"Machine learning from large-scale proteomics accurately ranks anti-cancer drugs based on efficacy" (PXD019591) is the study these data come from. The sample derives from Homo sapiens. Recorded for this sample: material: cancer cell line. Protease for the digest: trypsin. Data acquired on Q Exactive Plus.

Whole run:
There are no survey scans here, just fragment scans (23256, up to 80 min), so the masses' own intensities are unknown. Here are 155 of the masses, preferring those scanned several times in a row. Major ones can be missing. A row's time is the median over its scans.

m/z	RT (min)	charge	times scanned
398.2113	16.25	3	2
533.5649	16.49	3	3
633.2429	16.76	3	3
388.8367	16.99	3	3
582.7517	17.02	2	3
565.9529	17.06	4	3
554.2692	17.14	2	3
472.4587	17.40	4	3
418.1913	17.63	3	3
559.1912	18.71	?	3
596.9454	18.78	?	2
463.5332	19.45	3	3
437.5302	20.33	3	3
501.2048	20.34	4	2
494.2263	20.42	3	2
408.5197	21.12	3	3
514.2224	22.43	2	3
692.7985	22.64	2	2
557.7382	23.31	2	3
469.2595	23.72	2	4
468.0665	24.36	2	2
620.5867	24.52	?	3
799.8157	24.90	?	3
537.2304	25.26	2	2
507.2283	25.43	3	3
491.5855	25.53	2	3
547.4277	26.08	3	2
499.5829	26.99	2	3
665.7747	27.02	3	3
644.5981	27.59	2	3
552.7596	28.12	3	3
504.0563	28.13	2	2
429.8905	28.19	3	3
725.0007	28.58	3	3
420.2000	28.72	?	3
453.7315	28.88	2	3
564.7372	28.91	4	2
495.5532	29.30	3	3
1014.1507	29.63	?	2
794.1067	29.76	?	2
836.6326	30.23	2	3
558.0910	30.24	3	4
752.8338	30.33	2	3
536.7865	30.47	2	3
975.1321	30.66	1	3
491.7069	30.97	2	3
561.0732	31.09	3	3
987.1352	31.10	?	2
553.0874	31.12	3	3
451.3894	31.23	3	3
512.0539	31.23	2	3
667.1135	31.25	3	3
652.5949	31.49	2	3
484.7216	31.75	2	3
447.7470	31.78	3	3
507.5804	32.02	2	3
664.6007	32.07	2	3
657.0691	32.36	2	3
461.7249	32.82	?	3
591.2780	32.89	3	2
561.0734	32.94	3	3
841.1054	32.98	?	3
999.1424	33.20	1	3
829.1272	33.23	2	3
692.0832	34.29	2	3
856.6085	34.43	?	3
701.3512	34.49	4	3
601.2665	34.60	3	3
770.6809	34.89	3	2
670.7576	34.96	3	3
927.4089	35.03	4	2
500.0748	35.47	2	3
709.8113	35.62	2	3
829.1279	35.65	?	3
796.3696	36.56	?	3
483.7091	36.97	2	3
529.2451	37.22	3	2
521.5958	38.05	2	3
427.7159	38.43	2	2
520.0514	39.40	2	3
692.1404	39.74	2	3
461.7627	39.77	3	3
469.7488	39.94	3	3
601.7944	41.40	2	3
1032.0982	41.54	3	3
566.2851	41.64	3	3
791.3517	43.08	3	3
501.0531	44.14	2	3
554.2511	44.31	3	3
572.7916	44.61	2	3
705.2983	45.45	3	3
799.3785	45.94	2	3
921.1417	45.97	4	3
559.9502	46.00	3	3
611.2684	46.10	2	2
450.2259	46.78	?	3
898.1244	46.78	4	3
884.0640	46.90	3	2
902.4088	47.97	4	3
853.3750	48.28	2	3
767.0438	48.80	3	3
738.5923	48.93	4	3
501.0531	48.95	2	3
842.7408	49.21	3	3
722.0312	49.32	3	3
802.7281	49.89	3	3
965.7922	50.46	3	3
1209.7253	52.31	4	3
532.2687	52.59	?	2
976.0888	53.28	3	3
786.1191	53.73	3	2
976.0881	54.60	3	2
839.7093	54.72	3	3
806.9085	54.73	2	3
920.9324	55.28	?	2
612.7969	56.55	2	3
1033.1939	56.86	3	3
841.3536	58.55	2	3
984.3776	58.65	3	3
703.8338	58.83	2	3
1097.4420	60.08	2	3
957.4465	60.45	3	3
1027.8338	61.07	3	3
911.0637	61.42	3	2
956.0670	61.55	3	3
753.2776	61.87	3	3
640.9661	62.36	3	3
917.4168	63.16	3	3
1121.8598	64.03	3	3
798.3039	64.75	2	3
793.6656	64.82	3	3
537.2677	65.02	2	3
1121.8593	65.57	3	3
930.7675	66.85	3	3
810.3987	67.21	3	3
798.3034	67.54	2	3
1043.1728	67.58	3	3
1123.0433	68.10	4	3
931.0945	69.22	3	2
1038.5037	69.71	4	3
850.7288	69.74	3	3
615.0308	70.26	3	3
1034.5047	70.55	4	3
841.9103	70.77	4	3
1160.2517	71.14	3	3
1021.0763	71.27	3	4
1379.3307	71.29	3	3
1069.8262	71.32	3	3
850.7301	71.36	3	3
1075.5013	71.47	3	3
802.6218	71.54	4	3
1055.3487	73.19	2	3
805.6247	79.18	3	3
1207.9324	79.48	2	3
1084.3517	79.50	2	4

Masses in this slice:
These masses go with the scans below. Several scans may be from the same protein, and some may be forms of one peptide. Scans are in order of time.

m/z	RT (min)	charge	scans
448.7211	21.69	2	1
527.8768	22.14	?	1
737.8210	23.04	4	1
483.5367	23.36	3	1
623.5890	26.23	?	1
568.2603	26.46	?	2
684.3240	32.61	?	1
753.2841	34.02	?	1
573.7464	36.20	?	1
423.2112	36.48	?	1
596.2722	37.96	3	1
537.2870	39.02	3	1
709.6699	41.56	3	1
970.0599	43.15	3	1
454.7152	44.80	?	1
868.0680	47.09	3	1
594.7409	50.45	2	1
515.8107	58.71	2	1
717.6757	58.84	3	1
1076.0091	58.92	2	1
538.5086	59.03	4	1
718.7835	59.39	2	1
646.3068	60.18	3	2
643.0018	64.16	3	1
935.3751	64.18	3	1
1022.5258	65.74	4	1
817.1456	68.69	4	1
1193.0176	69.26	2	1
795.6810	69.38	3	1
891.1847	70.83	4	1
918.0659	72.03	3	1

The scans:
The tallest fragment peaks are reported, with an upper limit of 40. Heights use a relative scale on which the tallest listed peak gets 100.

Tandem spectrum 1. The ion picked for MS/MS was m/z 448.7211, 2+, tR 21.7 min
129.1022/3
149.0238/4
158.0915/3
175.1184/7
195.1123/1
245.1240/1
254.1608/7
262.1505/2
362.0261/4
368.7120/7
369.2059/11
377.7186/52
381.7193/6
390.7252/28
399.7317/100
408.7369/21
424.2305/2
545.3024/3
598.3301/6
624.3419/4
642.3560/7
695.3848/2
Assigned peaks: 175.1184 = y1 +R; 262.1505 = y2 +S; 254.1608 = b2 +RP; 158.0915 = y1-NH3; 245.1240 = y2-NH3; 545.3024 = y5-H3PO4; 642.3560 = y6-H3PO4; 424.2305 = b4-H3PO4; 624.3419 = b6-H3PO4; 399.7317 = p-H3PO4^2+
Shortlist:
1) RPTS[Phospho]LSR, 0.50
2) RPT[Phospho]SLSR, 0.45
From: Rho GTPase-activating protein 45 (ARHGAP45, Q92619)

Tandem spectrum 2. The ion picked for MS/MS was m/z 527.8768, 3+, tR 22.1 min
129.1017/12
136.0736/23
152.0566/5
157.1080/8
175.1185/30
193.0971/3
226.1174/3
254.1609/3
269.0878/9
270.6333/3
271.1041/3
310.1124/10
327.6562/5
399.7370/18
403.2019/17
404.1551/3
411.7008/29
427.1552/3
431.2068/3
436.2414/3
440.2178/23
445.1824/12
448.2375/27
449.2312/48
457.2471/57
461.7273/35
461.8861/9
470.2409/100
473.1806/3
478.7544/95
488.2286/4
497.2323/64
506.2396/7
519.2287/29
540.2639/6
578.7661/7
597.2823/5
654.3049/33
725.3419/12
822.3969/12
Assigned peaks: 175.1185 = y1 +R; 403.2019 = y4 +GGN; 540.2639 = y5 +H; 270.6333 = y5^2+; 597.2823 = y6 +G; 654.3049 = y7 +G; 327.6562 = y7^2+; 725.3419 = y8 +A; 822.3969 = y9 +P; 411.7008 = y9^2+; 440.2178 = y10^2+ +G; 497.2323 = y12^2+ +GG; 578.7661 = y13^2+ +Y; 157.1080 = y1-H2O; 271.1041 = b4-H3PO4; 226.1174 = GPA internal; 136.0736 = Imm-Y
Shortlist:
1) S[Phospho]SGGGYGGGPAGGHGGNR, 0.50
2) SS[Phospho]GGGYGGGPAGGHGGNR, 0.45
From: ATP-dependent DNA/RNA helicase DHX36 (DHX36, Q9H2U1)

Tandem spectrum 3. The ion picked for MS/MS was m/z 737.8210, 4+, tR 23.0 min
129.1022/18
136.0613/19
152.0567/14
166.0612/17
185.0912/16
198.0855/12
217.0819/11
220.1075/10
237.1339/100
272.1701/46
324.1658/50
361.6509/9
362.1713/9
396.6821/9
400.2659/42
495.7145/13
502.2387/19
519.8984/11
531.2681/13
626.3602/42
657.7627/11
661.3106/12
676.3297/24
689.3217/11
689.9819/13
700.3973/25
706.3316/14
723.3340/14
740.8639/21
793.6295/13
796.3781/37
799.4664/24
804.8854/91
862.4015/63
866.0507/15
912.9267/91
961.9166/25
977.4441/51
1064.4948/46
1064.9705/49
Assigned peaks: 272.1701 = y2 +PR; 400.2659 = y3 +K; 626.3602 = y5 +PE; 961.9166 = y15^2+; 237.1339 = b2 +VH; 324.1658 = b3 +S; 723.3340 = b7; 362.1713 = b7^2+; 676.3297 = y11-H3PO4^2+; 740.8639 = y12-H3PO4^2+; 804.8854 = y13-H3PO4^2+; 862.4015 = y14-H3PO4^2+; 912.9267 = y15-H3PO4^2+; 977.4441 = y16-H3PO4^2+; 396.6821 = b8-H2O^2+; 185.0912 = SP internal; 217.0819 = SE internal
Shortlist:
1) VHSPSSQSSETDQENEREQS[Phospho]PEKPR, 0.99
From: Msx2-interacting protein (SPEN, Q96T58)

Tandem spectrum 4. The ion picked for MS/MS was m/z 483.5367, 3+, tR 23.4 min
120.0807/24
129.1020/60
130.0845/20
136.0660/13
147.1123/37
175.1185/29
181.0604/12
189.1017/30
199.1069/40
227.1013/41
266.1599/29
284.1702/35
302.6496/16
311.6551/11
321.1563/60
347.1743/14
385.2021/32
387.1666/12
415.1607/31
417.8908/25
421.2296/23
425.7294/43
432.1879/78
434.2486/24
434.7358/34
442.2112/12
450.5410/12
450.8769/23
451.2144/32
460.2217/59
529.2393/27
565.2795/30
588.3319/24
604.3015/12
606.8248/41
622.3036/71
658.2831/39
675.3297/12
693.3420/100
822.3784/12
Assigned peaks: 147.1123 = y1 +K; 284.1702 = y2 +H; 421.2296 = y3 +H; 565.2795 = y5 +GS; 622.3036 = y6 +G; 311.6551 = y6^2+; 693.3420 = y7 +A; 347.1743 = y7^2+; 822.3784 = y8 +E; 460.2217 = y9^2+ +P; 129.1020 = y1-H2O; 130.0845 = y1-NH3; 266.1599 = y2-H2O; 302.6496 = y6-H2O^2+; 675.3297 = y7-H2O; 451.2144 = y9-H2O^2+; 432.1879 = b4-H3PO4; 529.2393 = b5-H3PO4; 658.2831 = b6-H3PO4; 450.8769 = p-H3PO4^3+; 199.1069 = PE-CO internal; 227.1013 = PE internal; 120.0807 = Imm-F
Shortlist:
1) S[Phospho]FSQPEAGGSHHK, 0.75
2) SFS[Phospho]QPEAGGSHHK, 0.20
From: Heterogeneous nuclear ribonucleoprotein L-like (HNRNPLL, Q8WVV9)

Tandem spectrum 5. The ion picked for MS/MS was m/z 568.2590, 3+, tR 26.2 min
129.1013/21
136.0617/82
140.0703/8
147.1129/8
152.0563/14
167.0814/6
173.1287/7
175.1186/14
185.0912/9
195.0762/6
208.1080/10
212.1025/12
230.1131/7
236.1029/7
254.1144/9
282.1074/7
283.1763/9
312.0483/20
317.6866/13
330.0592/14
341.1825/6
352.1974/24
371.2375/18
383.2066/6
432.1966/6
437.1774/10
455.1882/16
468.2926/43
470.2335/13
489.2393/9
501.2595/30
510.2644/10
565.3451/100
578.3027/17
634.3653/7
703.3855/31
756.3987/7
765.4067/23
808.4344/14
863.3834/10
Assigned peaks: no ion series assigned
Shortlist: no peptide assigned

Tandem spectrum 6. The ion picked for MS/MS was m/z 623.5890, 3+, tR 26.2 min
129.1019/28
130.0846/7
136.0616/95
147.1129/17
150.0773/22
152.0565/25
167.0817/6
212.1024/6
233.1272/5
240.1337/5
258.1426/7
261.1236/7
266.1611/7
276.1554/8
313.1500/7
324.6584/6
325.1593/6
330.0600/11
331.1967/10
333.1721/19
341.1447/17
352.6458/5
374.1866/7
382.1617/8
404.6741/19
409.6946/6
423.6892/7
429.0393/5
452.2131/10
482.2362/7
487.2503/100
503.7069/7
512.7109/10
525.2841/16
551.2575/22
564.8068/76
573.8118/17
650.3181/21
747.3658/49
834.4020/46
Assigned peaks: 147.1129 = y1 +K; 276.1554 = y2 +E; 487.2503 = y4 +PN; 650.3181 = y5 +Y; 747.3658 = y6 +P; 374.1866 = y6^2+; 834.4020 = y7 +S; 266.1611 = b2 +HK; 482.2362 = b4 +SE; 129.1019 = y1-H2O; 130.0846 = y1-NH3; 258.1426 = y2-H2O; 551.2575 = b5-H3PO4; 324.6584 = b6-H3PO4^2+; 404.6741 = b7-H3PO4^2+; 512.7109 = b9-H3PO4^2+; 212.1024 = PN internal; 233.1272 = PY-CO internal; 261.1236 = PY internal; 341.1447 = PNE internal
Shortlist:
1) HKSES[Phospho]PC[Carbamidomethyl]ESPYPNEK, 0.98
From: THO complex subunit 2 (THOC2, Q8NI27)

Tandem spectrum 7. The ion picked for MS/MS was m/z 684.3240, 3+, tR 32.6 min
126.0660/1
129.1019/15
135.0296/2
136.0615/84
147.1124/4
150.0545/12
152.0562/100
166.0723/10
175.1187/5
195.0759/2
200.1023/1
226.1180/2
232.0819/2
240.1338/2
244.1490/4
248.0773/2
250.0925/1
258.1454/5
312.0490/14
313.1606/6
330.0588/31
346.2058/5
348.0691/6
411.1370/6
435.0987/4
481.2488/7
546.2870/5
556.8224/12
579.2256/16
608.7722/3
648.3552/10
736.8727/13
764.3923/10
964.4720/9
Assigned peaks: 147.1124 = y1 +K; 346.2058 = y3 +AQ; 546.2870 = y5 +AE; 764.3923 = y7 +FA; 964.4720 = y9 +EA; 736.8727 = y14^2+; 411.1370 = b3 +SRS[Phospho]; 579.2256 = b5 +PA; 608.7722 = b11^2+; 129.1019 = y1-H2O; 258.1454 = y2-NH3; 313.1606 = b3-H3PO4; 481.2488 = b5-H3PO4
Shortlist:
1) SRS[Phospho]PAPPADKEAFAAEAQK, 0.75
2) S[Phospho]RSPAPPADKEAFAAEAQK, 0.15
From: Nuclear receptor corepressor 2 (NCOR2, Q9Y618)

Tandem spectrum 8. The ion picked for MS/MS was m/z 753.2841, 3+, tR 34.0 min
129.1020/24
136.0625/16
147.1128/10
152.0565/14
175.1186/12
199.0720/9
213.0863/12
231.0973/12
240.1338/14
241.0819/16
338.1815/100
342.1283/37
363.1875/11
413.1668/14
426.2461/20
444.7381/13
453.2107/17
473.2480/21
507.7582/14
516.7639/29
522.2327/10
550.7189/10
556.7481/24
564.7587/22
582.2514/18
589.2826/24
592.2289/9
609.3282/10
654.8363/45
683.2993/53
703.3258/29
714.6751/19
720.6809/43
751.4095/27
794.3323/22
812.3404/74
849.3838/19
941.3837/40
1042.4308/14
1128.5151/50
Assigned peaks: 175.1186 = y1 +R; 338.1815 = y2 +Y; 453.2107 = y3 +D; 582.2514 = y4 +E; 683.2993 = y5 +T; 812.3404 = y6 +E; 941.3837 = y7 +E; 1042.4308 = y8 +T; 794.3323 = y6-H2O; 240.1338 = b2-NH3
Shortlist:
1) QKFNDS[Phospho]EGDDTEETEDYR, 0.90
From: Bcl-2-associated transcription factor 1 (BCLAF1, Q9NYF8)

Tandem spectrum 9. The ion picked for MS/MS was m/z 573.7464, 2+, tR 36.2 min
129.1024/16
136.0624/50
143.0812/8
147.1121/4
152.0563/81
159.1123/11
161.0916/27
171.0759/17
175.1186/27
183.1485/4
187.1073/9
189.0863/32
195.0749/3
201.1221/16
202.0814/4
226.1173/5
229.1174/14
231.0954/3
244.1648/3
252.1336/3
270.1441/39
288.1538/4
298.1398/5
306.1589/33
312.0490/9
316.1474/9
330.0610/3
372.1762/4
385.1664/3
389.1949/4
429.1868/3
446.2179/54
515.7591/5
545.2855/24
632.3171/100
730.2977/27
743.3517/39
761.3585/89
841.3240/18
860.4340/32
Assigned peaks: 175.1186 = y1 +R; 306.1589 = y2 +M; 730.2977 = y6; 189.0863 = b2 +TS; 288.1538 = b3 +V; 841.3240 = b8; 389.1949 = y3-H3PO4; 446.2179 = y4-H3PO4; 545.2855 = y5-H3PO4; 632.3171 = y6-H3PO4; 761.3585 = y7-H3PO4; 860.4340 = y8-H3PO4; 171.0759 = b2-H2O; 270.1441 = b3-H2O; 743.3517 = b8-H3PO4; 161.0916 = a2; 159.1123 = SV-CO internal; 187.1073 = SV internal; 201.1221 = VE-CO internal; 229.1174 = VE internal; 298.1398 = SVE-H2O internal; 316.1474 = SVE internal
Shortlist:
1) TSVESVGT[Phospho]MR, 0.99
From: Serine/threonine-protein kinase 3 (STK3, Q13188)

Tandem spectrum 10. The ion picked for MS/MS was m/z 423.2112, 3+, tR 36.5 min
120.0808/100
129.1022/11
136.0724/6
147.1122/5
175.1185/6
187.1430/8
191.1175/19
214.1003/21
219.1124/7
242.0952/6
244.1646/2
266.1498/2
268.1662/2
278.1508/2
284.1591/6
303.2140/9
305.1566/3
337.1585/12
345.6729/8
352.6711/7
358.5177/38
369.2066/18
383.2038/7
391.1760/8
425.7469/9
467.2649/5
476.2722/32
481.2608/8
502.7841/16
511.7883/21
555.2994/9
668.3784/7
Assigned peaks: 147.1122 = y1 +K; 303.2140 = y2 +R; 555.2994 = y4 +HD; 278.1508 = y4^2+; 668.3784 = y5 +L; 219.1124 = b2 +FA; 129.1022 = y1-H2O; 369.2066 = y6-H3PO4^2+; 425.7469 = y7-H3PO4^2+; 476.2722 = y8-H3PO4^2+; 511.7883 = y9-H3PO4^2+; 191.1175 = a2; 120.0808 = Imm-F
Shortlist:
1) FATLS[Phospho]LHDRK, 0.99
From: WD repeat-containing protein 20 (WDR20, Q8TBZ3)

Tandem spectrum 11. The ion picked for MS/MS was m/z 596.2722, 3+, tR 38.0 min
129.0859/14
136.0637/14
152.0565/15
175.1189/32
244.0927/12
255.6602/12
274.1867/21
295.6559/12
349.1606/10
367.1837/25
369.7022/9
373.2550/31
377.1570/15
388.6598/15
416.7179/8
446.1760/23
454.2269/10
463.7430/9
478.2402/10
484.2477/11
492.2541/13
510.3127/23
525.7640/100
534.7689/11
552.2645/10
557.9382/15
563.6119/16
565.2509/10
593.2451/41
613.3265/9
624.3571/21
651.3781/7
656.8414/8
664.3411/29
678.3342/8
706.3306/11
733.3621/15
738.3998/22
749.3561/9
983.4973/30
Assigned peaks: 175.1189 = y1 +R; 274.1867 = y2 +V; 373.2550 = y3 +V; 510.3127 = y4 +H; 255.6602 = y4^2+; 624.3571 = y5 +N; 738.3998 = y6 +N; 369.7022 = y6^2+; 463.7430 = y8^2+ +ST; 983.4973 = y9 +G; 492.2541 = y9^2+; 377.1570 = b3 +[Gln->pyro-Glu]-QQH; 129.0859 = y2-NH3^2+; 613.3265 = y11-H2O^2+; 656.8414 = y12-H3PO4^2+; 446.1760 = b4-H3PO4; 593.2451 = b5-H3PO4; 706.3306 = b6-H3PO4; 349.1606 = a3; 563.6119 = p-H3PO4^3+
Shortlist:
1) [Gln->pyro-Glu]-QQHS[Phospho]FIGSTNNHVVR, 0.99
From: Plakophilin-4 (PKP4, Q99569)

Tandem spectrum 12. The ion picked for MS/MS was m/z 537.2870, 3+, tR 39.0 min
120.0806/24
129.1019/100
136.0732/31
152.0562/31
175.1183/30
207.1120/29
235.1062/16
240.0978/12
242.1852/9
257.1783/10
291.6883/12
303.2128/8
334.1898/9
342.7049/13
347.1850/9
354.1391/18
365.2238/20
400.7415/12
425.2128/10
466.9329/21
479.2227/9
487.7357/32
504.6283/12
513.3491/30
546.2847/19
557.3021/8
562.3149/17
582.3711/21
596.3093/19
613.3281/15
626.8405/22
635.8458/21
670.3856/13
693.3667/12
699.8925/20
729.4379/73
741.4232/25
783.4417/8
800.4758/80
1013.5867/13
Assigned peaks: 175.1183 = y1 +R; 303.2128 = y2 +K; 513.3491 = y4 +PL; 257.1783 = y4^2+; 242.1852 = b2 +LK; 613.3281 = b5 +EQN; 582.3711 = y5-H3PO4; 291.6883 = y5-H3PO4^2+; 729.4379 = y6-H3PO4; 365.2238 = y6-H3PO4^2+; 800.4758 = y7-H3PO4; 400.7415 = y7-H3PO4^2+; 1013.5867 = y9-H3PO4; 635.8458 = y11-H3PO4^2+; 699.8925 = y12-H3PO4^2+; 504.6283 = p-H3PO4^3+; 120.0806 = Imm-F
Shortlist:
1) LKEQNVAFS[Phospho]PLKR, 0.99
From: Dihydropyrimidine dehydrogenase [NADP(+)] (DPYD, Q12882)

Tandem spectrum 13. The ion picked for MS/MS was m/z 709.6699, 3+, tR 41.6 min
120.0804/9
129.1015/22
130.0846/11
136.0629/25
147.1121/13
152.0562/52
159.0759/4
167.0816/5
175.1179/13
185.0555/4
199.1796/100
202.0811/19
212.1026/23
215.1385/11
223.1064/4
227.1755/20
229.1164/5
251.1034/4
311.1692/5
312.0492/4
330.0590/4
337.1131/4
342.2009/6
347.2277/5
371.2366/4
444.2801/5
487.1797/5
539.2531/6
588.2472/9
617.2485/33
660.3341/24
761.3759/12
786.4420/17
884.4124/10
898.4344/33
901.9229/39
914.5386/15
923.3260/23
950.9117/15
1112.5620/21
Assigned peaks: 147.1121 = y1 +K; 347.2277 = y3 +SL; 950.9117 = y19^2+; 227.1755 = b2 +LI; 342.2009 = b3 +D; 129.1015 = y1-H2O; 130.0846 = y1-NH3; 761.3759 = y8-H3PO4; 898.4344 = y9-H3PO4; 1112.5620 = y11-H3PO4; 901.9229 = y19-H3PO4^2+; 199.1796 = a2; 159.0759 = SA internal; 202.0811 = NS internal; 215.1385 = LT internal; 229.1164 = ID internal
Shortlist:
1) LIDSSGSASVLTHSS[Phospho]SGNSLK, 0.30
2) LIDSSGSASVLTHSSS[Phospho]GNSLK, 0.30
3) LIDSSGSASVLTHS[Phospho]SSGNSLK, 0.25
From: Oxysterol-binding protein-related protein 9 (OSBPL9, Q96SU4)

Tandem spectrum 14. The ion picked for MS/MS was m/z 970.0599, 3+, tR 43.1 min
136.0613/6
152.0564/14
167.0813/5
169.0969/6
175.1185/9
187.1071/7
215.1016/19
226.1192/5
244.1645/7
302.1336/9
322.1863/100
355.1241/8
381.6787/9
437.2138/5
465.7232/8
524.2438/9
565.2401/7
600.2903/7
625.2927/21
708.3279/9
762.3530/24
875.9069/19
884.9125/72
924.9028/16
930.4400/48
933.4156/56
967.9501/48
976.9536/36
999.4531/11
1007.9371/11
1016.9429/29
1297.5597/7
Assigned peaks: 175.1185 = y1 +R; 322.1863 = y2 +F; 437.2138 = y3 +D; 524.2438 = y4 +S; 625.2927 = y5 +T; 762.3530 = y6 +H; 381.6787 = y6^2+; 930.4400 = y8 +PA; 465.7232 = y8^2+; 1297.5597 = y11 +SLS[Phospho]; 215.1016 = b2 +VD; 302.1336 = b3 +S; 999.4531 = y9-H3PO4; 600.2903 = y11-H3PO4^2+; 708.3279 = y13-H3PO4^2+; 884.9125 = y16-H3PO4^2+; 924.9028 = y16-H2O^2+; 976.9536 = y18-H3PO4^2+; 1016.9429 = y18-H2O^2+; 187.1071 = a2; 169.0969 = PA internal; 226.1192 = PQ internal
Shortlist:
1) VDSSTNSS[Phospho]PSPQQSESLS[Phospho]PAHTSDFR, 0.40
2) VDSSTNSSPS[Phospho]PQQSESLS[Phospho]PAHTSDFR, 0.20
3) VDSSTNS[Phospho]SPSPQQSESLS[Phospho]PAHTSDFR, 0.10
4) VDSS[Phospho]TNSSPSPQQSESLS[Phospho]PAHTSDFR, 0.10
5) none of these, 0.20
From: B-cell CLL/lymphoma 7 protein family member B (BCL7B, Q9BQE9), if the peptide is right

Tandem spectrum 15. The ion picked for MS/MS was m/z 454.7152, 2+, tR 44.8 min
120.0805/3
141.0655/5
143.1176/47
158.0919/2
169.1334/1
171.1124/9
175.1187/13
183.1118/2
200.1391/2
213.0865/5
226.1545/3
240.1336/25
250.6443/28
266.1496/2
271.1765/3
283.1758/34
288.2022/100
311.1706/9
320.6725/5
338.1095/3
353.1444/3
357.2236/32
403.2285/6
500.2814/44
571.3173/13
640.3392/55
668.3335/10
Assigned peaks: 175.1187 = y1 +R; 288.2022 = y2 +L; 403.2285 = y3 +D; 500.2814 = y4 +P; 250.6443 = y4^2+; 571.3173 = y5 +A; 171.1124 = b2 +GL; 338.1095 = b3 +S[Phospho]; 158.0919 = y1-NH3; 271.1765 = y2-NH3; 640.3392 = y6-H3PO4; 320.6725 = y6-H3PO4^2+; 240.1336 = b3-H3PO4; 311.1706 = b4-H3PO4; 143.1176 = a2; 213.0865 = PD internal
Shortlist:
1) GLS[Phospho]APDLR, 0.99
From: Junctional cadherin 5-associated protein (JCAD, Q9P266)

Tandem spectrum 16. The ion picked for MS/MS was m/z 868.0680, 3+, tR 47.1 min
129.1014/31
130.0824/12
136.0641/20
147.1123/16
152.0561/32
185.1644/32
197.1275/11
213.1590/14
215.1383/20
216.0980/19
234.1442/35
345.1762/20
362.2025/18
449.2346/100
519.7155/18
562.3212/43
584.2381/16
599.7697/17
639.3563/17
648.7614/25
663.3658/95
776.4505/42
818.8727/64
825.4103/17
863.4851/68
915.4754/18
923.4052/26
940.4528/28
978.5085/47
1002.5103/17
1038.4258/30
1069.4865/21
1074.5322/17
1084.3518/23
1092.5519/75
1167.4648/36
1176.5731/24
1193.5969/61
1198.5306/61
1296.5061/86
Assigned peaks: 147.1123 = y1 +K; 234.1442 = y2 +S; 362.2025 = y3 +Q; 449.2346 = y4 +S; 562.3212 = y5 +L; 663.3658 = y6 +T; 776.4505 = y7 +L; 863.4851 = y8 +S; 978.5085 = y9 +D; 1092.5519 = y10 +N; 1193.5969 = y11 +T; 213.1590 = b2 +VL; 923.4052 = b8; 1038.4258 = b9 +D; 519.7155 = b9^2+; 1167.4648 = b10 +E; 584.2381 = b10^2+; 1296.5061 = b11 +E; 648.7614 = b11^2+; 129.1014 = y1-H2O; 345.1762 = y3-NH3; 1074.5322 = y10-H2O; 1176.5731 = y11-NH3; 639.3563 = b6-H3PO4; 940.4528 = b9-H3PO4; 1069.4865 = b10-H3PO4; 1198.5306 = b11-H3PO4; 599.7697 = b11-H3PO4^2+; 185.1644 = a2; 197.1275 = LT-H2O internal; 215.1383 = LT internal; 216.0980 = TN internal
Shortlist:
1) VLS[Phospho]RNSADDEELTNDSLTLSQSK, 0.50
2) VLSRNS[Phospho]ADDEELTNDSLTLSQSK, 0.50
From: PHD finger protein 14 (PHF14, O94880)

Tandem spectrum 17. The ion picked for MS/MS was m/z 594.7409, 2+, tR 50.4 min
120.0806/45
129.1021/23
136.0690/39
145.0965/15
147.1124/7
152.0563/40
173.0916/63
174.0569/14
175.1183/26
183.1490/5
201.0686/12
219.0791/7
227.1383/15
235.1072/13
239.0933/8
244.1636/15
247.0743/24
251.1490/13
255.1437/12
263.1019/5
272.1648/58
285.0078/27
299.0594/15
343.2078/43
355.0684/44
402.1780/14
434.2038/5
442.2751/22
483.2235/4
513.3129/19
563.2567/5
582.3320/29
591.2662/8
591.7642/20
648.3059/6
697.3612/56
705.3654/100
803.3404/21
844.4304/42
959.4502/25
Assigned peaks: 175.1183 = y1 +R; 343.2078 = y3 +AP; 442.2751 = y4 +V; 513.3129 = y5 +A; 247.0743 = b2 +MD; 255.1437 = y2-NH3; 582.3320 = y6-H3PO4; 697.3612 = y7-H3PO4; 844.4304 = y8-H3PO4; 959.4502 = y9-H3PO4; 219.0791 = a2; 120.0806 = Imm-F
Shortlist:
1) MDFDS[Phospho]AVAPR, 0.99
From: DNA topoisomerase 2-alpha (TOP2A, P11388)

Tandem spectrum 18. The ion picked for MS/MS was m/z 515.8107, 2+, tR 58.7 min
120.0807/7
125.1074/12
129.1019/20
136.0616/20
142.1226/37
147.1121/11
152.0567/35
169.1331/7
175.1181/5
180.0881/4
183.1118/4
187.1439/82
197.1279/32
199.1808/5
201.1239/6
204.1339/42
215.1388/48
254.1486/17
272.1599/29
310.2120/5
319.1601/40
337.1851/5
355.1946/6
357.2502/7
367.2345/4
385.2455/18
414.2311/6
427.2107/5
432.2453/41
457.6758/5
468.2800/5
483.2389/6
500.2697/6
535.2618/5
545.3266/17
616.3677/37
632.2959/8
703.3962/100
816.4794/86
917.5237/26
Assigned peaks: 147.1121 = y1 +K; 204.1339 = y2 +G; 319.1601 = y3 +D; 432.2453 = y4 +L; 545.3266 = y5 +L; 616.3677 = y6 +A; 703.3962 = y7 +S; 816.4794 = y8 +L; 917.5237 = y9 +T; 215.1388 = b2 +LT; 129.1019 = y1-H2O; 414.2311 = y4-H2O; 197.1279 = b2-H2O; 310.2120 = b3-H2O; 468.2800 = b5-H2O; 187.1439 = a2; 183.1118 = LS-H2O internal; 201.1239 = LS internal; 254.1486 = LSA-H2O internal; 272.1599 = LSA internal; 385.2455 = LSAL internal
Shortlist:
1) LTLSALLDGK, 0.65
2) LTLSALIDGK, 0.35
From: Non-selective voltage-gated ion channel VDAC1 (VDAC1, P21796) (or a close relative)

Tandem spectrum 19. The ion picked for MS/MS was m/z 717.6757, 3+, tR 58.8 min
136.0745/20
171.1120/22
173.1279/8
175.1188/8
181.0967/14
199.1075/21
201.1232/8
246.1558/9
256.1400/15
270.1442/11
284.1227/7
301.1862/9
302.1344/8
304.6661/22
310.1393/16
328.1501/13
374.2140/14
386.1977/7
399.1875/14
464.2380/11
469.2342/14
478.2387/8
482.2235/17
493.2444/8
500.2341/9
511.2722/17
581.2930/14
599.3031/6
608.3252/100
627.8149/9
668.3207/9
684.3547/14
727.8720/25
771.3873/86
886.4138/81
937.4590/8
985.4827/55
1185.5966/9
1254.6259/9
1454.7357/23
Assigned peaks: 175.1188 = y1 +R; 246.1558 = y2 +A; 374.2140 = y3 +Q; 511.2722 = y4 +H; 256.1400 = y4^2+; 608.3252 = y5 +P; 304.6661 = y5^2+; 771.3873 = y6 +Y; 386.1977 = y6^2+; 886.4138 = y7 +D; 985.4827 = y8 +V; 493.2444 = y8^2+; 1185.5966 = y10 +SL; 199.1075 = b2 +PT; 328.1501 = b3 +E; 399.1875 = b4 +A; 500.2341 = b5 +T; 599.3031 = b6 +V; 1254.6259 = y11-H3PO4; 627.8149 = y11-H3PO4^2+; 684.3547 = y12-H3PO4^2+; 1454.7357 = y13-H3PO4; 727.8720 = y13-H3PO4^2+; 181.0967 = b2-H2O; 310.1393 = b3-H2O; 482.2235 = b5-H2O; 581.2930 = b6-H2O; 668.3207 = b7-H2O; 171.1120 = a2; 173.1279 = TV-CO internal; 201.1232 = TV internal; 284.1227 = TEA-H2O internal; 302.1344 = TEA internal; 136.0745 = Imm-Y
Shortlist:
1) PTEATVSLS[Phospho]SLVDYPHQAR, 0.95
From: Rho GTPase-activating protein 45 (ARHGAP45, Q92619)

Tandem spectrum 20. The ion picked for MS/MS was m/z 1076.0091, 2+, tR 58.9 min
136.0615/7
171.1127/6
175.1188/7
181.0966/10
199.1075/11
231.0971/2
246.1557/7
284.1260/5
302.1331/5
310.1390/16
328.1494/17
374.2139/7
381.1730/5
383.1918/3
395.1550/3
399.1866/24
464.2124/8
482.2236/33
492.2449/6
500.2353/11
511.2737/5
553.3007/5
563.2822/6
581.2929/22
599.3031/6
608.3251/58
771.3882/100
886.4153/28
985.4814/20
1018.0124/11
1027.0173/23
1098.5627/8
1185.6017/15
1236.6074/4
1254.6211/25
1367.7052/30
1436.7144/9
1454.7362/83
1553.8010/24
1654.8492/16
Same neutral mass as scan 19, in a different charge state and at about the same time. Shared peaks include scan 19's y2, y3, y4, y5, y6, y7, y8 and y10.
Assigned peaks: 175.1188 = y1 +R; 246.1557 = y2 +A; 374.2139 = y3 +Q; 511.2737 = y4 +H; 608.3251 = y5 +P; 771.3882 = y6 +Y; 886.4153 = y7 +D; 985.4814 = y8 +V; 1098.5627 = y9 +L; 1185.6017 = y10 +S; 199.1075 = b2 +PT; 328.1494 = b3 +E; 399.1866 = b4 +A; 500.2353 = b5 +T; 599.3031 = b6 +V; 1254.6211 = y11-H3PO4; 1367.7052 = y12-H3PO4; 1454.7362 = y13-H3PO4; 1553.8010 = y14-H3PO4; 1654.8492 = y15-H3PO4; 181.0966 = b2-H2O; 310.1390 = b3-H2O; 381.1730 = b4-H2O; 482.2236 = b5-H2O; 581.2929 = b6-H2O; 171.1127 = a2; 1027.0173 = p-H3PO4^2+; 231.0971 = TE internal; 284.1260 = TEA-H2O internal; 302.1331 = TEA internal
Shortlist:
1) PTEATVSLS[Phospho]SLVDYPHQAR, 0.95
From: Rho GTPase-activating protein 45 (ARHGAP45, Q92619)

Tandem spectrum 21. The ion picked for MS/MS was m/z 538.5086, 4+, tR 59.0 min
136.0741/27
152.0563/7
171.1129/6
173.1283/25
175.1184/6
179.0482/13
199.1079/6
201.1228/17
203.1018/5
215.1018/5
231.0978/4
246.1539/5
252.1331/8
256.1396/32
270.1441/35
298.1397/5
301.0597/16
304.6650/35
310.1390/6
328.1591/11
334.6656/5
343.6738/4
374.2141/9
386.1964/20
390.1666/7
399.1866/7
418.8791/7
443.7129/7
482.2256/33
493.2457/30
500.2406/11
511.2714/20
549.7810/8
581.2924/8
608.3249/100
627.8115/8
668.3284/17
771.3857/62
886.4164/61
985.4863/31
Same neutral mass as scan 19, in a different charge state and at about the same time. Shared peaks include scan 19's y4^2+, y5, y5^2+, y6, y6^2+, y7, y8 and y8^2+.
Assigned peaks: 175.1184 = y1 +R; 246.1539 = y2 +A; 374.2141 = y3 +Q; 511.2714 = y4 +H; 256.1396 = y4^2+; 608.3249 = y5 +P; 304.6650 = y5^2+; 771.3857 = y6 +Y; 386.1964 = y6^2+; 886.4164 = y7 +D; 443.7129 = y7^2+; 985.4863 = y8 +V; 493.2457 = y8^2+; 549.7810 = y9^2+ +L; 199.1079 = b2 +PT; 399.1866 = b4 +EA; 500.2406 = b5 +T; 627.8115 = y11-H3PO4^2+; 310.1390 = b3-H2O; 482.2256 = b5-H2O; 581.2924 = b6-H2O; 668.3284 = b7-H2O; 171.1129 = a2; 173.1283 = TV-CO internal; 201.1228 = TV internal; 203.1018 = TE-CO internal; 215.1018 = VD internal; 231.0978 = TE internal; 136.0741 = Imm-Y
Shortlist:
1) PTEATVSLS[Phospho]SLVDYPHQAR, 0.60
2) PTEATVSLSS[Phospho]LVDYPHQAR, 0.20
3) PTEATVS[Phospho]LSSLVDYPHQAR, 0.15
From: Rho GTPase-activating protein 45 (ARHGAP45, Q92619)

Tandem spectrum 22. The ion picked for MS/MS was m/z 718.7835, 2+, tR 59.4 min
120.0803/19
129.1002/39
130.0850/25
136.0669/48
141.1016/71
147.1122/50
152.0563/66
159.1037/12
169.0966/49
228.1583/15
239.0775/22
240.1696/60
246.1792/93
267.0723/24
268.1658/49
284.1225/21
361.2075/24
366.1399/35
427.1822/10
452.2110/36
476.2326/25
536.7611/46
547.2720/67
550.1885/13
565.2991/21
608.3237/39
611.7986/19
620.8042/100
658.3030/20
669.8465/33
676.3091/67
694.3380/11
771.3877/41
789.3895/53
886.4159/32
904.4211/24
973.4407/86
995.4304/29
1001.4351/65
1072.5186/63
Assigned peaks: 147.1122 = y1 +K; 246.1792 = y2 +V; 361.2075 = y3 +D; 476.2326 = y4 +D; 547.2720 = y5 +A; 676.3091 = y6 +E; 789.3895 = y7 +L; 904.4211 = y8 +D; 267.0723 = b2 +S[Phospho]V; 366.1399 = b3 +V; 129.1002 = y1-H2O; 130.0850 = y1-NH3; 658.3030 = y6-H2O; 771.3877 = y7-H2O; 886.4159 = y8-H2O; 973.4407 = y9-H3PO4; 1072.5186 = y10-H3PO4; 536.7611 = y10-H3PO4^2+; 169.0966 = b2-H3PO4; 268.1658 = b3-H3PO4; 550.1885 = b5-H3PO4; 239.0775 = a2
Shortlist:
1) S[Phospho]VVS[Phospho]DLEADDVK, 0.99
From: DNA topoisomerase 2-alpha (TOP2A, P11388)

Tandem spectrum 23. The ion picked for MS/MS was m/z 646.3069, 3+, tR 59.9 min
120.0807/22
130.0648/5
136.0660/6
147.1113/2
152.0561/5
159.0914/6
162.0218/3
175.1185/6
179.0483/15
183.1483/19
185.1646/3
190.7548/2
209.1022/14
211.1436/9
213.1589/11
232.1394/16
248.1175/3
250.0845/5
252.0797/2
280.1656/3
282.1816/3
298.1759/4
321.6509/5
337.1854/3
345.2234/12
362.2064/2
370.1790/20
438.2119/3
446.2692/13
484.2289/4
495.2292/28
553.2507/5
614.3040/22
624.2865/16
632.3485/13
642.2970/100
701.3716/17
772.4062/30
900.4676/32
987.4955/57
Assigned peaks: 175.1185 = y1 +R; 232.1394 = y2 +G; 345.2234 = y3 +L; 446.2692 = y4 +T; 632.3485 = y5 +W; 209.1022 = b2 +HA; 438.2119 = b5 +SAA; 495.2292 = b6 +G; 248.1175 = b6^2+; 642.2970 = b7 +F; 321.6509 = b7^2+; 370.1790 = b8^2+ +P; 701.3716 = y6-H3PO4; 772.4062 = y7-H3PO4; 900.4676 = y9-H3PO4; 987.4955 = y10-H3PO4; 624.2865 = b7-H2O; 614.3040 = a7; 183.1483 = PL-CO internal; 211.1436 = PL internal; 280.1656 = PLS-H2O internal; 298.1759 = PLS internal; 120.0807 = Imm-F; 159.0914 = Imm-W
Shortlist:
1) HASAAGFPLSGAAS[Phospho]WTLGR, 0.99
From: Rho GTPase-activating protein 45 (ARHGAP45, Q92619)

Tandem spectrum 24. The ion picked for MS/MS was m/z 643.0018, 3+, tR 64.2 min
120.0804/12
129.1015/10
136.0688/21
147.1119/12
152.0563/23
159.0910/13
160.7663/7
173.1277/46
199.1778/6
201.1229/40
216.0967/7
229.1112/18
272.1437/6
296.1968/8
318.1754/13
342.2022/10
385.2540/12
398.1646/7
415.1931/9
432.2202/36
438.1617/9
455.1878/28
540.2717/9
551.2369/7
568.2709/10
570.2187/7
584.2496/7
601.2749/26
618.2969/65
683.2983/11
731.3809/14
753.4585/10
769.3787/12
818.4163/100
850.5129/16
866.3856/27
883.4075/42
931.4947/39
Assigned peaks: 147.1119 = y1 +K; 318.1754 = y3 +NG; 432.2202 = y4 +N; 618.2969 = y5 +W; 731.3809 = y6 +I; 818.4163 = y7 +S; 931.4947 = y8 +I; 201.1229 = b2 +VT; 769.3787 = b7; 883.4075 = b8 +N; 129.1015 = y1-H2O; 415.1931 = y4-NH3; 601.2749 = y5-NH3; 296.1968 = b3-H2O; 866.3856 = b8-NH3; 173.1277 = a2; 455.1878 = PENN internal; 568.2709 = PENNL internal; 159.0910 = Imm-W
Shortlist:
1) VTIDPENNLISIWNNGK, 0.99
From: DNA topoisomerase 2-alpha (TOP2A, P11388)

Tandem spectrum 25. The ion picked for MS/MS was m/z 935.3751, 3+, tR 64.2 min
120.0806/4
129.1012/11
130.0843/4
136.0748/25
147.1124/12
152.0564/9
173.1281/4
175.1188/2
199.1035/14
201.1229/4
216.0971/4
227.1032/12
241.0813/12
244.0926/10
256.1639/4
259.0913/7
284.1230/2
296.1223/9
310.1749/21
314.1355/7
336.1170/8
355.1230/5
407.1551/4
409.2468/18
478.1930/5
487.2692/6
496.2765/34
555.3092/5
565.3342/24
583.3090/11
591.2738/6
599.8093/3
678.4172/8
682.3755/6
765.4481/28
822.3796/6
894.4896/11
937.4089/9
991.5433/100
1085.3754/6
Assigned peaks: 147.1124 = y1 +K; 310.1749 = y2 +Y; 409.2468 = y3 +V; 565.3342 = y5 +GV; 678.4172 = y6 +L; 765.4481 = y7 +S; 894.4896 = y8 +E; 991.5433 = y9 +P; 496.2765 = y9^2+; 478.1930 = b5; 591.2738 = b6 +L; 129.1012 = y1-H2O; 130.0843 = y1-NH3; 487.2692 = y9-H2O^2+; 1085.3754 = b10-H3PO4; 173.1281 = SL-CO internal; 201.1229 = SL internal; 216.0971 = EN-CO internal; 227.1032 = EP internal; 241.0813 = EE-H2O internal; 244.0926 = EN internal; 256.1639 = GVV internal; 259.0913 = EE internal; 296.1223 = PES-H2O internal; 314.1355 = PES internal; 336.1170 = YGD internal; 407.1551 = AYGD internal; 583.3090 = PESLGV internal; 136.0748 = Imm-Y
Shortlist:
1) AAYGDLS[Phospho]S[Phospho]EEEEENEPESLGVVYK, 0.90
From: E3 ubiquitin-protein ligase RNF113A (RNF113A, O15541)

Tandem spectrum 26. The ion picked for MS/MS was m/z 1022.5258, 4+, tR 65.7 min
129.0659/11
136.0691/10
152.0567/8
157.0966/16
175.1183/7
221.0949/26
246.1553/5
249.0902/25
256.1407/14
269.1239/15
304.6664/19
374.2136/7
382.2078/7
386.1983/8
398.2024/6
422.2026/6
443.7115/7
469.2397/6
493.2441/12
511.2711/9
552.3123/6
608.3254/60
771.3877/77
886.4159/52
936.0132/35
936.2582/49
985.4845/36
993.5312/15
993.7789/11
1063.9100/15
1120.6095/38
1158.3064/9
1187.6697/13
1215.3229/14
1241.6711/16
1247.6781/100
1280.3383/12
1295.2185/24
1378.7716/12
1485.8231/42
Assigned peaks: 175.1183 = y1 +R; 246.1553 = y2 +A; 374.2136 = y3 +Q; 511.2711 = y4 +H; 256.1407 = y4^2+; 608.3254 = y5 +P; 304.6664 = y5^2+; 771.3877 = y6 +Y; 386.1983 = y6^2+; 886.4159 = y7 +D; 443.7115 = y7^2+; 985.4845 = y8 +V; 493.2441 = y8^2+; 1280.3383 = y35^3+; 249.0902 = b2 +M[Oxidation]T; 221.0949 = a2; 269.1239 = PGN internal; 382.2078 = PGNL internal; 552.3123 = PGNLGI internal
Shortlist:
1) M[Oxidation]TPGNLGIVFGPTLLRPRPTEATVSLS[Phospho]SLVDYPHQAR, 0.25
2) M[Oxidation]TPGNLGIVFGPTLLRPRPTEATVS[Phospho]LSSLVDYPHQAR, 0.20
3) M[Oxidation]TPGNLGIVFGPTLLRPRPTEATVSLSS[Phospho]LVDYPHQAR, 0.15
4) M[Oxidation]TPGNLGIVFGPTLLRPRPTEAT[Phospho]VSLSSLVDYPHQAR, 0.10
5) none of these, 0.30
From: Rho GTPase-activating protein 45 (ARHGAP45, Q92619), if the peptide is right

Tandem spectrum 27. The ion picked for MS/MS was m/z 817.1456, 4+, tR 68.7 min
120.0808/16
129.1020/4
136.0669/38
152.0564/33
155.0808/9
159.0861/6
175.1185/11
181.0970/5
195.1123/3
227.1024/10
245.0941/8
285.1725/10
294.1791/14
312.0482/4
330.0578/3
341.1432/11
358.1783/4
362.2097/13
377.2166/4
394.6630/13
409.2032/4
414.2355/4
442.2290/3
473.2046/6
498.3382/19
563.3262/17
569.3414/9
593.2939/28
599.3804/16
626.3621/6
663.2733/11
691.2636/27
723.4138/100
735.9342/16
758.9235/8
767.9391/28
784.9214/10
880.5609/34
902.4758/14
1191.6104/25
Assigned peaks: 175.1185 = y1 +R; 569.3414 = y5; 285.1725 = y5^2+; 626.3621 = y6 +G; 723.4138 = y7 +P; 362.2097 = y7^2+; 1191.6104 = y12; 691.2636 = b6; 593.2939 = b6-H3PO4; 663.2733 = a6; 155.0808 = PG internal; 195.1123 = PP internal; 227.1024 = PE internal; 294.1791 = PPV internal; 341.1432 = PEN internal; 358.1783 = PPY internal; 120.0808 = Imm-F
Shortlist:
1) SET[Phospho]PPVPPPPPYLASYPGFPENGAPGPPISR, 0.35
2) S[Phospho]ETPPVPPPPPYLASYPGFPENGAPGPPISR, 0.20
3) none of these, 0.45
From: Protein PRRC2A (PRRC2A, P48634), if the peptide is right

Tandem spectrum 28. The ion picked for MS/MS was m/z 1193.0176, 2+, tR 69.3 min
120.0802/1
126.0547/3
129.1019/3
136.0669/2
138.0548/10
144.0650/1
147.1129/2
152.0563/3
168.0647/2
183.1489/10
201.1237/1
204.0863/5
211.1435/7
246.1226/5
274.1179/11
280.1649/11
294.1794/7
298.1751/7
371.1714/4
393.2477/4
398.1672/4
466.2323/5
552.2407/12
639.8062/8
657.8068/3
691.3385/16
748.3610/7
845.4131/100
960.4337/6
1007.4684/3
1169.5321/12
Assigned peaks: 147.1129 = y1 +K; 294.1794 = y2 +F; 466.2323 = y4 +GD; 691.3385 = y7 +PGA; 748.3610 = y8 +G; 845.4131 = y9 +P; 960.4337 = y10 +D; 274.1179 = b2 +SW; 371.1714 = b3 +P; 129.1019 = y1-H2O; 657.8068 = y14-H3PO4^2+; 1007.4684 = y21-H3PO4^2+; 246.1226 = a2; 183.1489 = PL-CO internal; 201.1237 = LS internal; 211.1435 = PL internal; 280.1649 = PLS-H2O internal; 298.1751 = PLS internal; 398.1672 = PGAGD internal; 120.0802 = Imm-F
Shortlist:
1) SWPLSISDSDS[Phospho]GLDPGPGAGDFK, 0.35
2) SWPLSISDS[Phospho]DSGLDPGPGAGDFK, 0.25
3) SWPLSIS[Phospho]DSDSGLDPGPGAGDFK, 0.15
4) SWPLS[Phospho]ISDSDSGLDPGPGAGDFK, 0.15
From: Rho GTPase-activating protein 45 (ARHGAP45, Q92619)

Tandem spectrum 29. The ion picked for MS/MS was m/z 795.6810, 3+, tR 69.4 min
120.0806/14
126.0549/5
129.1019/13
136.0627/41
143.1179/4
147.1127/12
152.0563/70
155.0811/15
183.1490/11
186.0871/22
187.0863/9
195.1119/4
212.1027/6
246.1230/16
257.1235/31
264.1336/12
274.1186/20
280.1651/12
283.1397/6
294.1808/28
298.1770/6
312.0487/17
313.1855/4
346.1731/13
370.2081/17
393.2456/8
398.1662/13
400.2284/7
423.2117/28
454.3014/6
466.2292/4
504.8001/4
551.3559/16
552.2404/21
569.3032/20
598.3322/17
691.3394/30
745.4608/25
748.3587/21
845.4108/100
Assigned peaks: 147.1127 = y1 +K; 294.1808 = y2 +F; 466.2292 = y4 +GD; 691.3394 = y7 +PGA; 346.1731 = y7^2+; 748.3587 = y8 +G; 845.4108 = y9 +P; 423.2117 = y9^2+; 274.1186 = b2 +SW; 129.1019 = y1-H2O; 246.1230 = a2; 186.0871 = GAG internal; 212.1027 = GPG internal; 283.1397 = GPGA internal; 398.1662 = PGAGD internal; 120.0806 = Imm-F
Shortlist:
1) SWPLS[Phospho]ISDSDSGLDPGPGAGDFK, 0.30
2) SWPLSIS[Phospho]DSDSGLDPGPGAGDFK, 0.20
3) SWPLSISDSDS[Phospho]GLDPGPGAGDFK, 0.20
4) SWPLSISDS[Phospho]DSGLDPGPGAGDFK, 0.15
From: Rho GTPase-activating protein 45 (ARHGAP45, Q92619)

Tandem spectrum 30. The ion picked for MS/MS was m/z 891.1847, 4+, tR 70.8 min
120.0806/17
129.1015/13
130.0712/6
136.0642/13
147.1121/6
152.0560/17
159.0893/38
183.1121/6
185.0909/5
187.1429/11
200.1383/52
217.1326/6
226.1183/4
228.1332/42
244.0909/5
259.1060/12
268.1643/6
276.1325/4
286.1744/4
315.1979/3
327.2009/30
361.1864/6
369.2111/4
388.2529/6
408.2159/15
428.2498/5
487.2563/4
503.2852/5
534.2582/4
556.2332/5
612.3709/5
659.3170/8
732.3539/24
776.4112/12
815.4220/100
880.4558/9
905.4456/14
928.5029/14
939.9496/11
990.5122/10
Assigned peaks: 147.1121 = y1 +K; 388.2529 = y3 +QL; 503.2852 = y4 +D; 815.4220 = y7 +PSQ; 408.2159 = y7^2+; 928.5029 = y8 +I; 228.1332 = b2 +NL; 327.2009 = b3 +V; 428.2498 = b4 +T; 612.3709 = b6 +LA; 129.1015 = y1-H2O; 939.9496 = y17-H3PO4^2+; 200.1383 = a2; 185.0909 = PS internal; 244.0909 = QD internal; 268.1643 = TLA-H2O internal; 286.1744 = TLA internal; 556.2332 = PSQDQ internal
Shortlist:
1) NLVTLATATTDAAQTLALAQDHS[Phospho]MDIPSQDQLK, 0.80
2) none of these, 0.20
From: Protein Mdm4 (MDM4, O15151), if the peptide is right

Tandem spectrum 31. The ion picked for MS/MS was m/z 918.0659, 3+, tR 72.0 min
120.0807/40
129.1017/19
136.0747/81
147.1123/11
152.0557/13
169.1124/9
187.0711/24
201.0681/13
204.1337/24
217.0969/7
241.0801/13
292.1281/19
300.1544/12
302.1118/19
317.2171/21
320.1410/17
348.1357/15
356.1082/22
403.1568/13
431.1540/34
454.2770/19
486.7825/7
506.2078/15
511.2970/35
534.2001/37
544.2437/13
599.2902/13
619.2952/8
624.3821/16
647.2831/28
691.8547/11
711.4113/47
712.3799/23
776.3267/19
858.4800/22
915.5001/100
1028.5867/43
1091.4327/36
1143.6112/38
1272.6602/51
Assigned peaks: 147.1123 = y1 +K; 204.1337 = y2 +G; 317.2171 = y3 +L; 454.2770 = y4 +H; 511.2970 = y5 +G; 624.3821 = y6 +L; 711.4113 = y7 +S; 858.4800 = y8 +F; 915.5001 = y9 +G; 1028.5867 = y10 +L; 1143.6112 = y11 +D; 1272.6602 = y12 +E; 129.1017 = y1-H2O; 691.8547 = y13-H2O^2+; 201.0681 = b2-H3PO4; 348.1357 = b3-H3PO4; 534.2001 = b5-H3PO4; 647.2831 = b6-H3PO4; 776.3267 = b7-H3PO4; 1091.4327 = b10-H3PO4; 187.0711 = GE internal; 292.1281 = YQ internal; 300.1544 = GEI internal; 120.0807 = Imm-F; 136.0747 = Imm-Y
Shortlist:
1) MS[Phospho]FGEIEEDAYQEDLGFSLGHLGK, 0.99
From: U4/U6 small nuclear ribonucleoprotein Prp31 (PRPF31, Q8WWY3)

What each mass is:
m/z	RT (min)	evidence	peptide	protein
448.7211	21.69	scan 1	RPTS[Phospho]LSR (site uncertain)	ARHGAP45
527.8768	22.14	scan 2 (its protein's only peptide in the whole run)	S[Phospho]SGGGYGGGPAGGHGGNR (site uncertain)	DHX36 (rests on one peptide)
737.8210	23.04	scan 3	VHSPSSQSSETDQENEREQS[Phospho]PEKPR	SPEN
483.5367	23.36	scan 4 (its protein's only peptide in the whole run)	S[Phospho]FSQPEAGGSHHK (site uncertain)	HNRNPLL (rests on one peptide)
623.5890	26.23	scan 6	HKSES[Phospho]PC[Carbamidomethyl]ESPYPNEK	THOC2
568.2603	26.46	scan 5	not assigned	-
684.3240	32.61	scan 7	SRS[Phospho]PAPPADKEAFAAEAQK (site uncertain)	NCOR2
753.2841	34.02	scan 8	QKFNDS[Phospho]EGDDTEETEDYR	BCLAF1
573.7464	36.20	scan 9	TSVESVGT[Phospho]MR	STK3
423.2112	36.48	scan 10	FATLS[Phospho]LHDRK	WDR20
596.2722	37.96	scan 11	[Gln->pyro-Glu]-QQHS[Phospho]FIGSTNNHVVR	PKP4
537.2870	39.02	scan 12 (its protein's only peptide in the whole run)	LKEQNVAFS[Phospho]PLKR	DPYD (rests on one peptide)
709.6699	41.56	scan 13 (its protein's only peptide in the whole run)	LIDSSGSASVLTHSS[Phospho]SGNSLK (site uncertain)	OSBPL9 (rests on one peptide)
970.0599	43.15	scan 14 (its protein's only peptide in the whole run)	VDSSTNSS[Phospho]PSPQQSESLS[Phospho]PAHTSDFR (only a guess)	BCL7B, if the peptide is right (rests on one peptide)
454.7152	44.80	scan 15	GLS[Phospho]APDLR	JCAD
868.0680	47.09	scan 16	VLS[Phospho]RNSADDEELTNDSLTLSQSK (site uncertain)	PHF14
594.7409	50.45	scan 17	MDFDS[Phospho]AVAPR	TOP2A
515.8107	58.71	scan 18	LTLSALLDGK (I or L uncertain)	VDAC1 (or a close relative)
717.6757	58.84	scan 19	PTEATVSLS[Phospho]SLVDYPHQAR	ARHGAP45
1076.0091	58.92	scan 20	PTEATVSLS[Phospho]SLVDYPHQAR	ARHGAP45
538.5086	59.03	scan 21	PTEATVSLS[Phospho]SLVDYPHQAR (site uncertain)	ARHGAP45
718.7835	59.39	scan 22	S[Phospho]VVS[Phospho]DLEADDVK	TOP2A
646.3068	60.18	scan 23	HASAAGFPLSGAAS[Phospho]WTLGR	ARHGAP45
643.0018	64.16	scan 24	VTIDPENNLISIWNNGK	TOP2A
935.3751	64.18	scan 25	AAYGDLS[Phospho]S[Phospho]EEEEENEPESLGVVYK	RNF113A
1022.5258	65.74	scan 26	M[Oxidation]TPGNLGIVFGPTLLRPRPTEATVSLS[Phospho]SLVDYPHQAR (only a guess)	ARHGAP45, if the peptide is right
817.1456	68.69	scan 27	SET[Phospho]PPVPPPPPYLASYPGFPENGAPGPPISR (only a guess)	PRRC2A, if the peptide is right
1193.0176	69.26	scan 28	SWPLSISDSDS[Phospho]GLDPGPGAGDFK (site uncertain)	ARHGAP45
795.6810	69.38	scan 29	SWPLS[Phospho]ISDSDSGLDPGPGAGDFK (site uncertain)	ARHGAP45
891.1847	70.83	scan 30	NLVTLATATTDAAQTLALAQDHS[Phospho]MDIPSQDQLK (uncertain)	MDM4, if the peptide is right
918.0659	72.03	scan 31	MS[Phospho]FGEIEEDAYQEDLGFSLGHLGK	PRPF31

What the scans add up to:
- Scans 1, 19, 20, 21, 23, 28 and 29: 4 peptides of Rho GTPase-activating protein 45 (ARHGAP45, Q92619). These scans cover residues 64-89, 619-641 and 943-961 of its 1136 residues. Scan 26 may belong here too.
- Scans 17, 22 and 24: 3 peptides of DNA topoisomerase 2-alpha (TOP2A, P11388). These scans cover residues 107-123, 1374-1385 and 1500-1509 of its 1531 residues.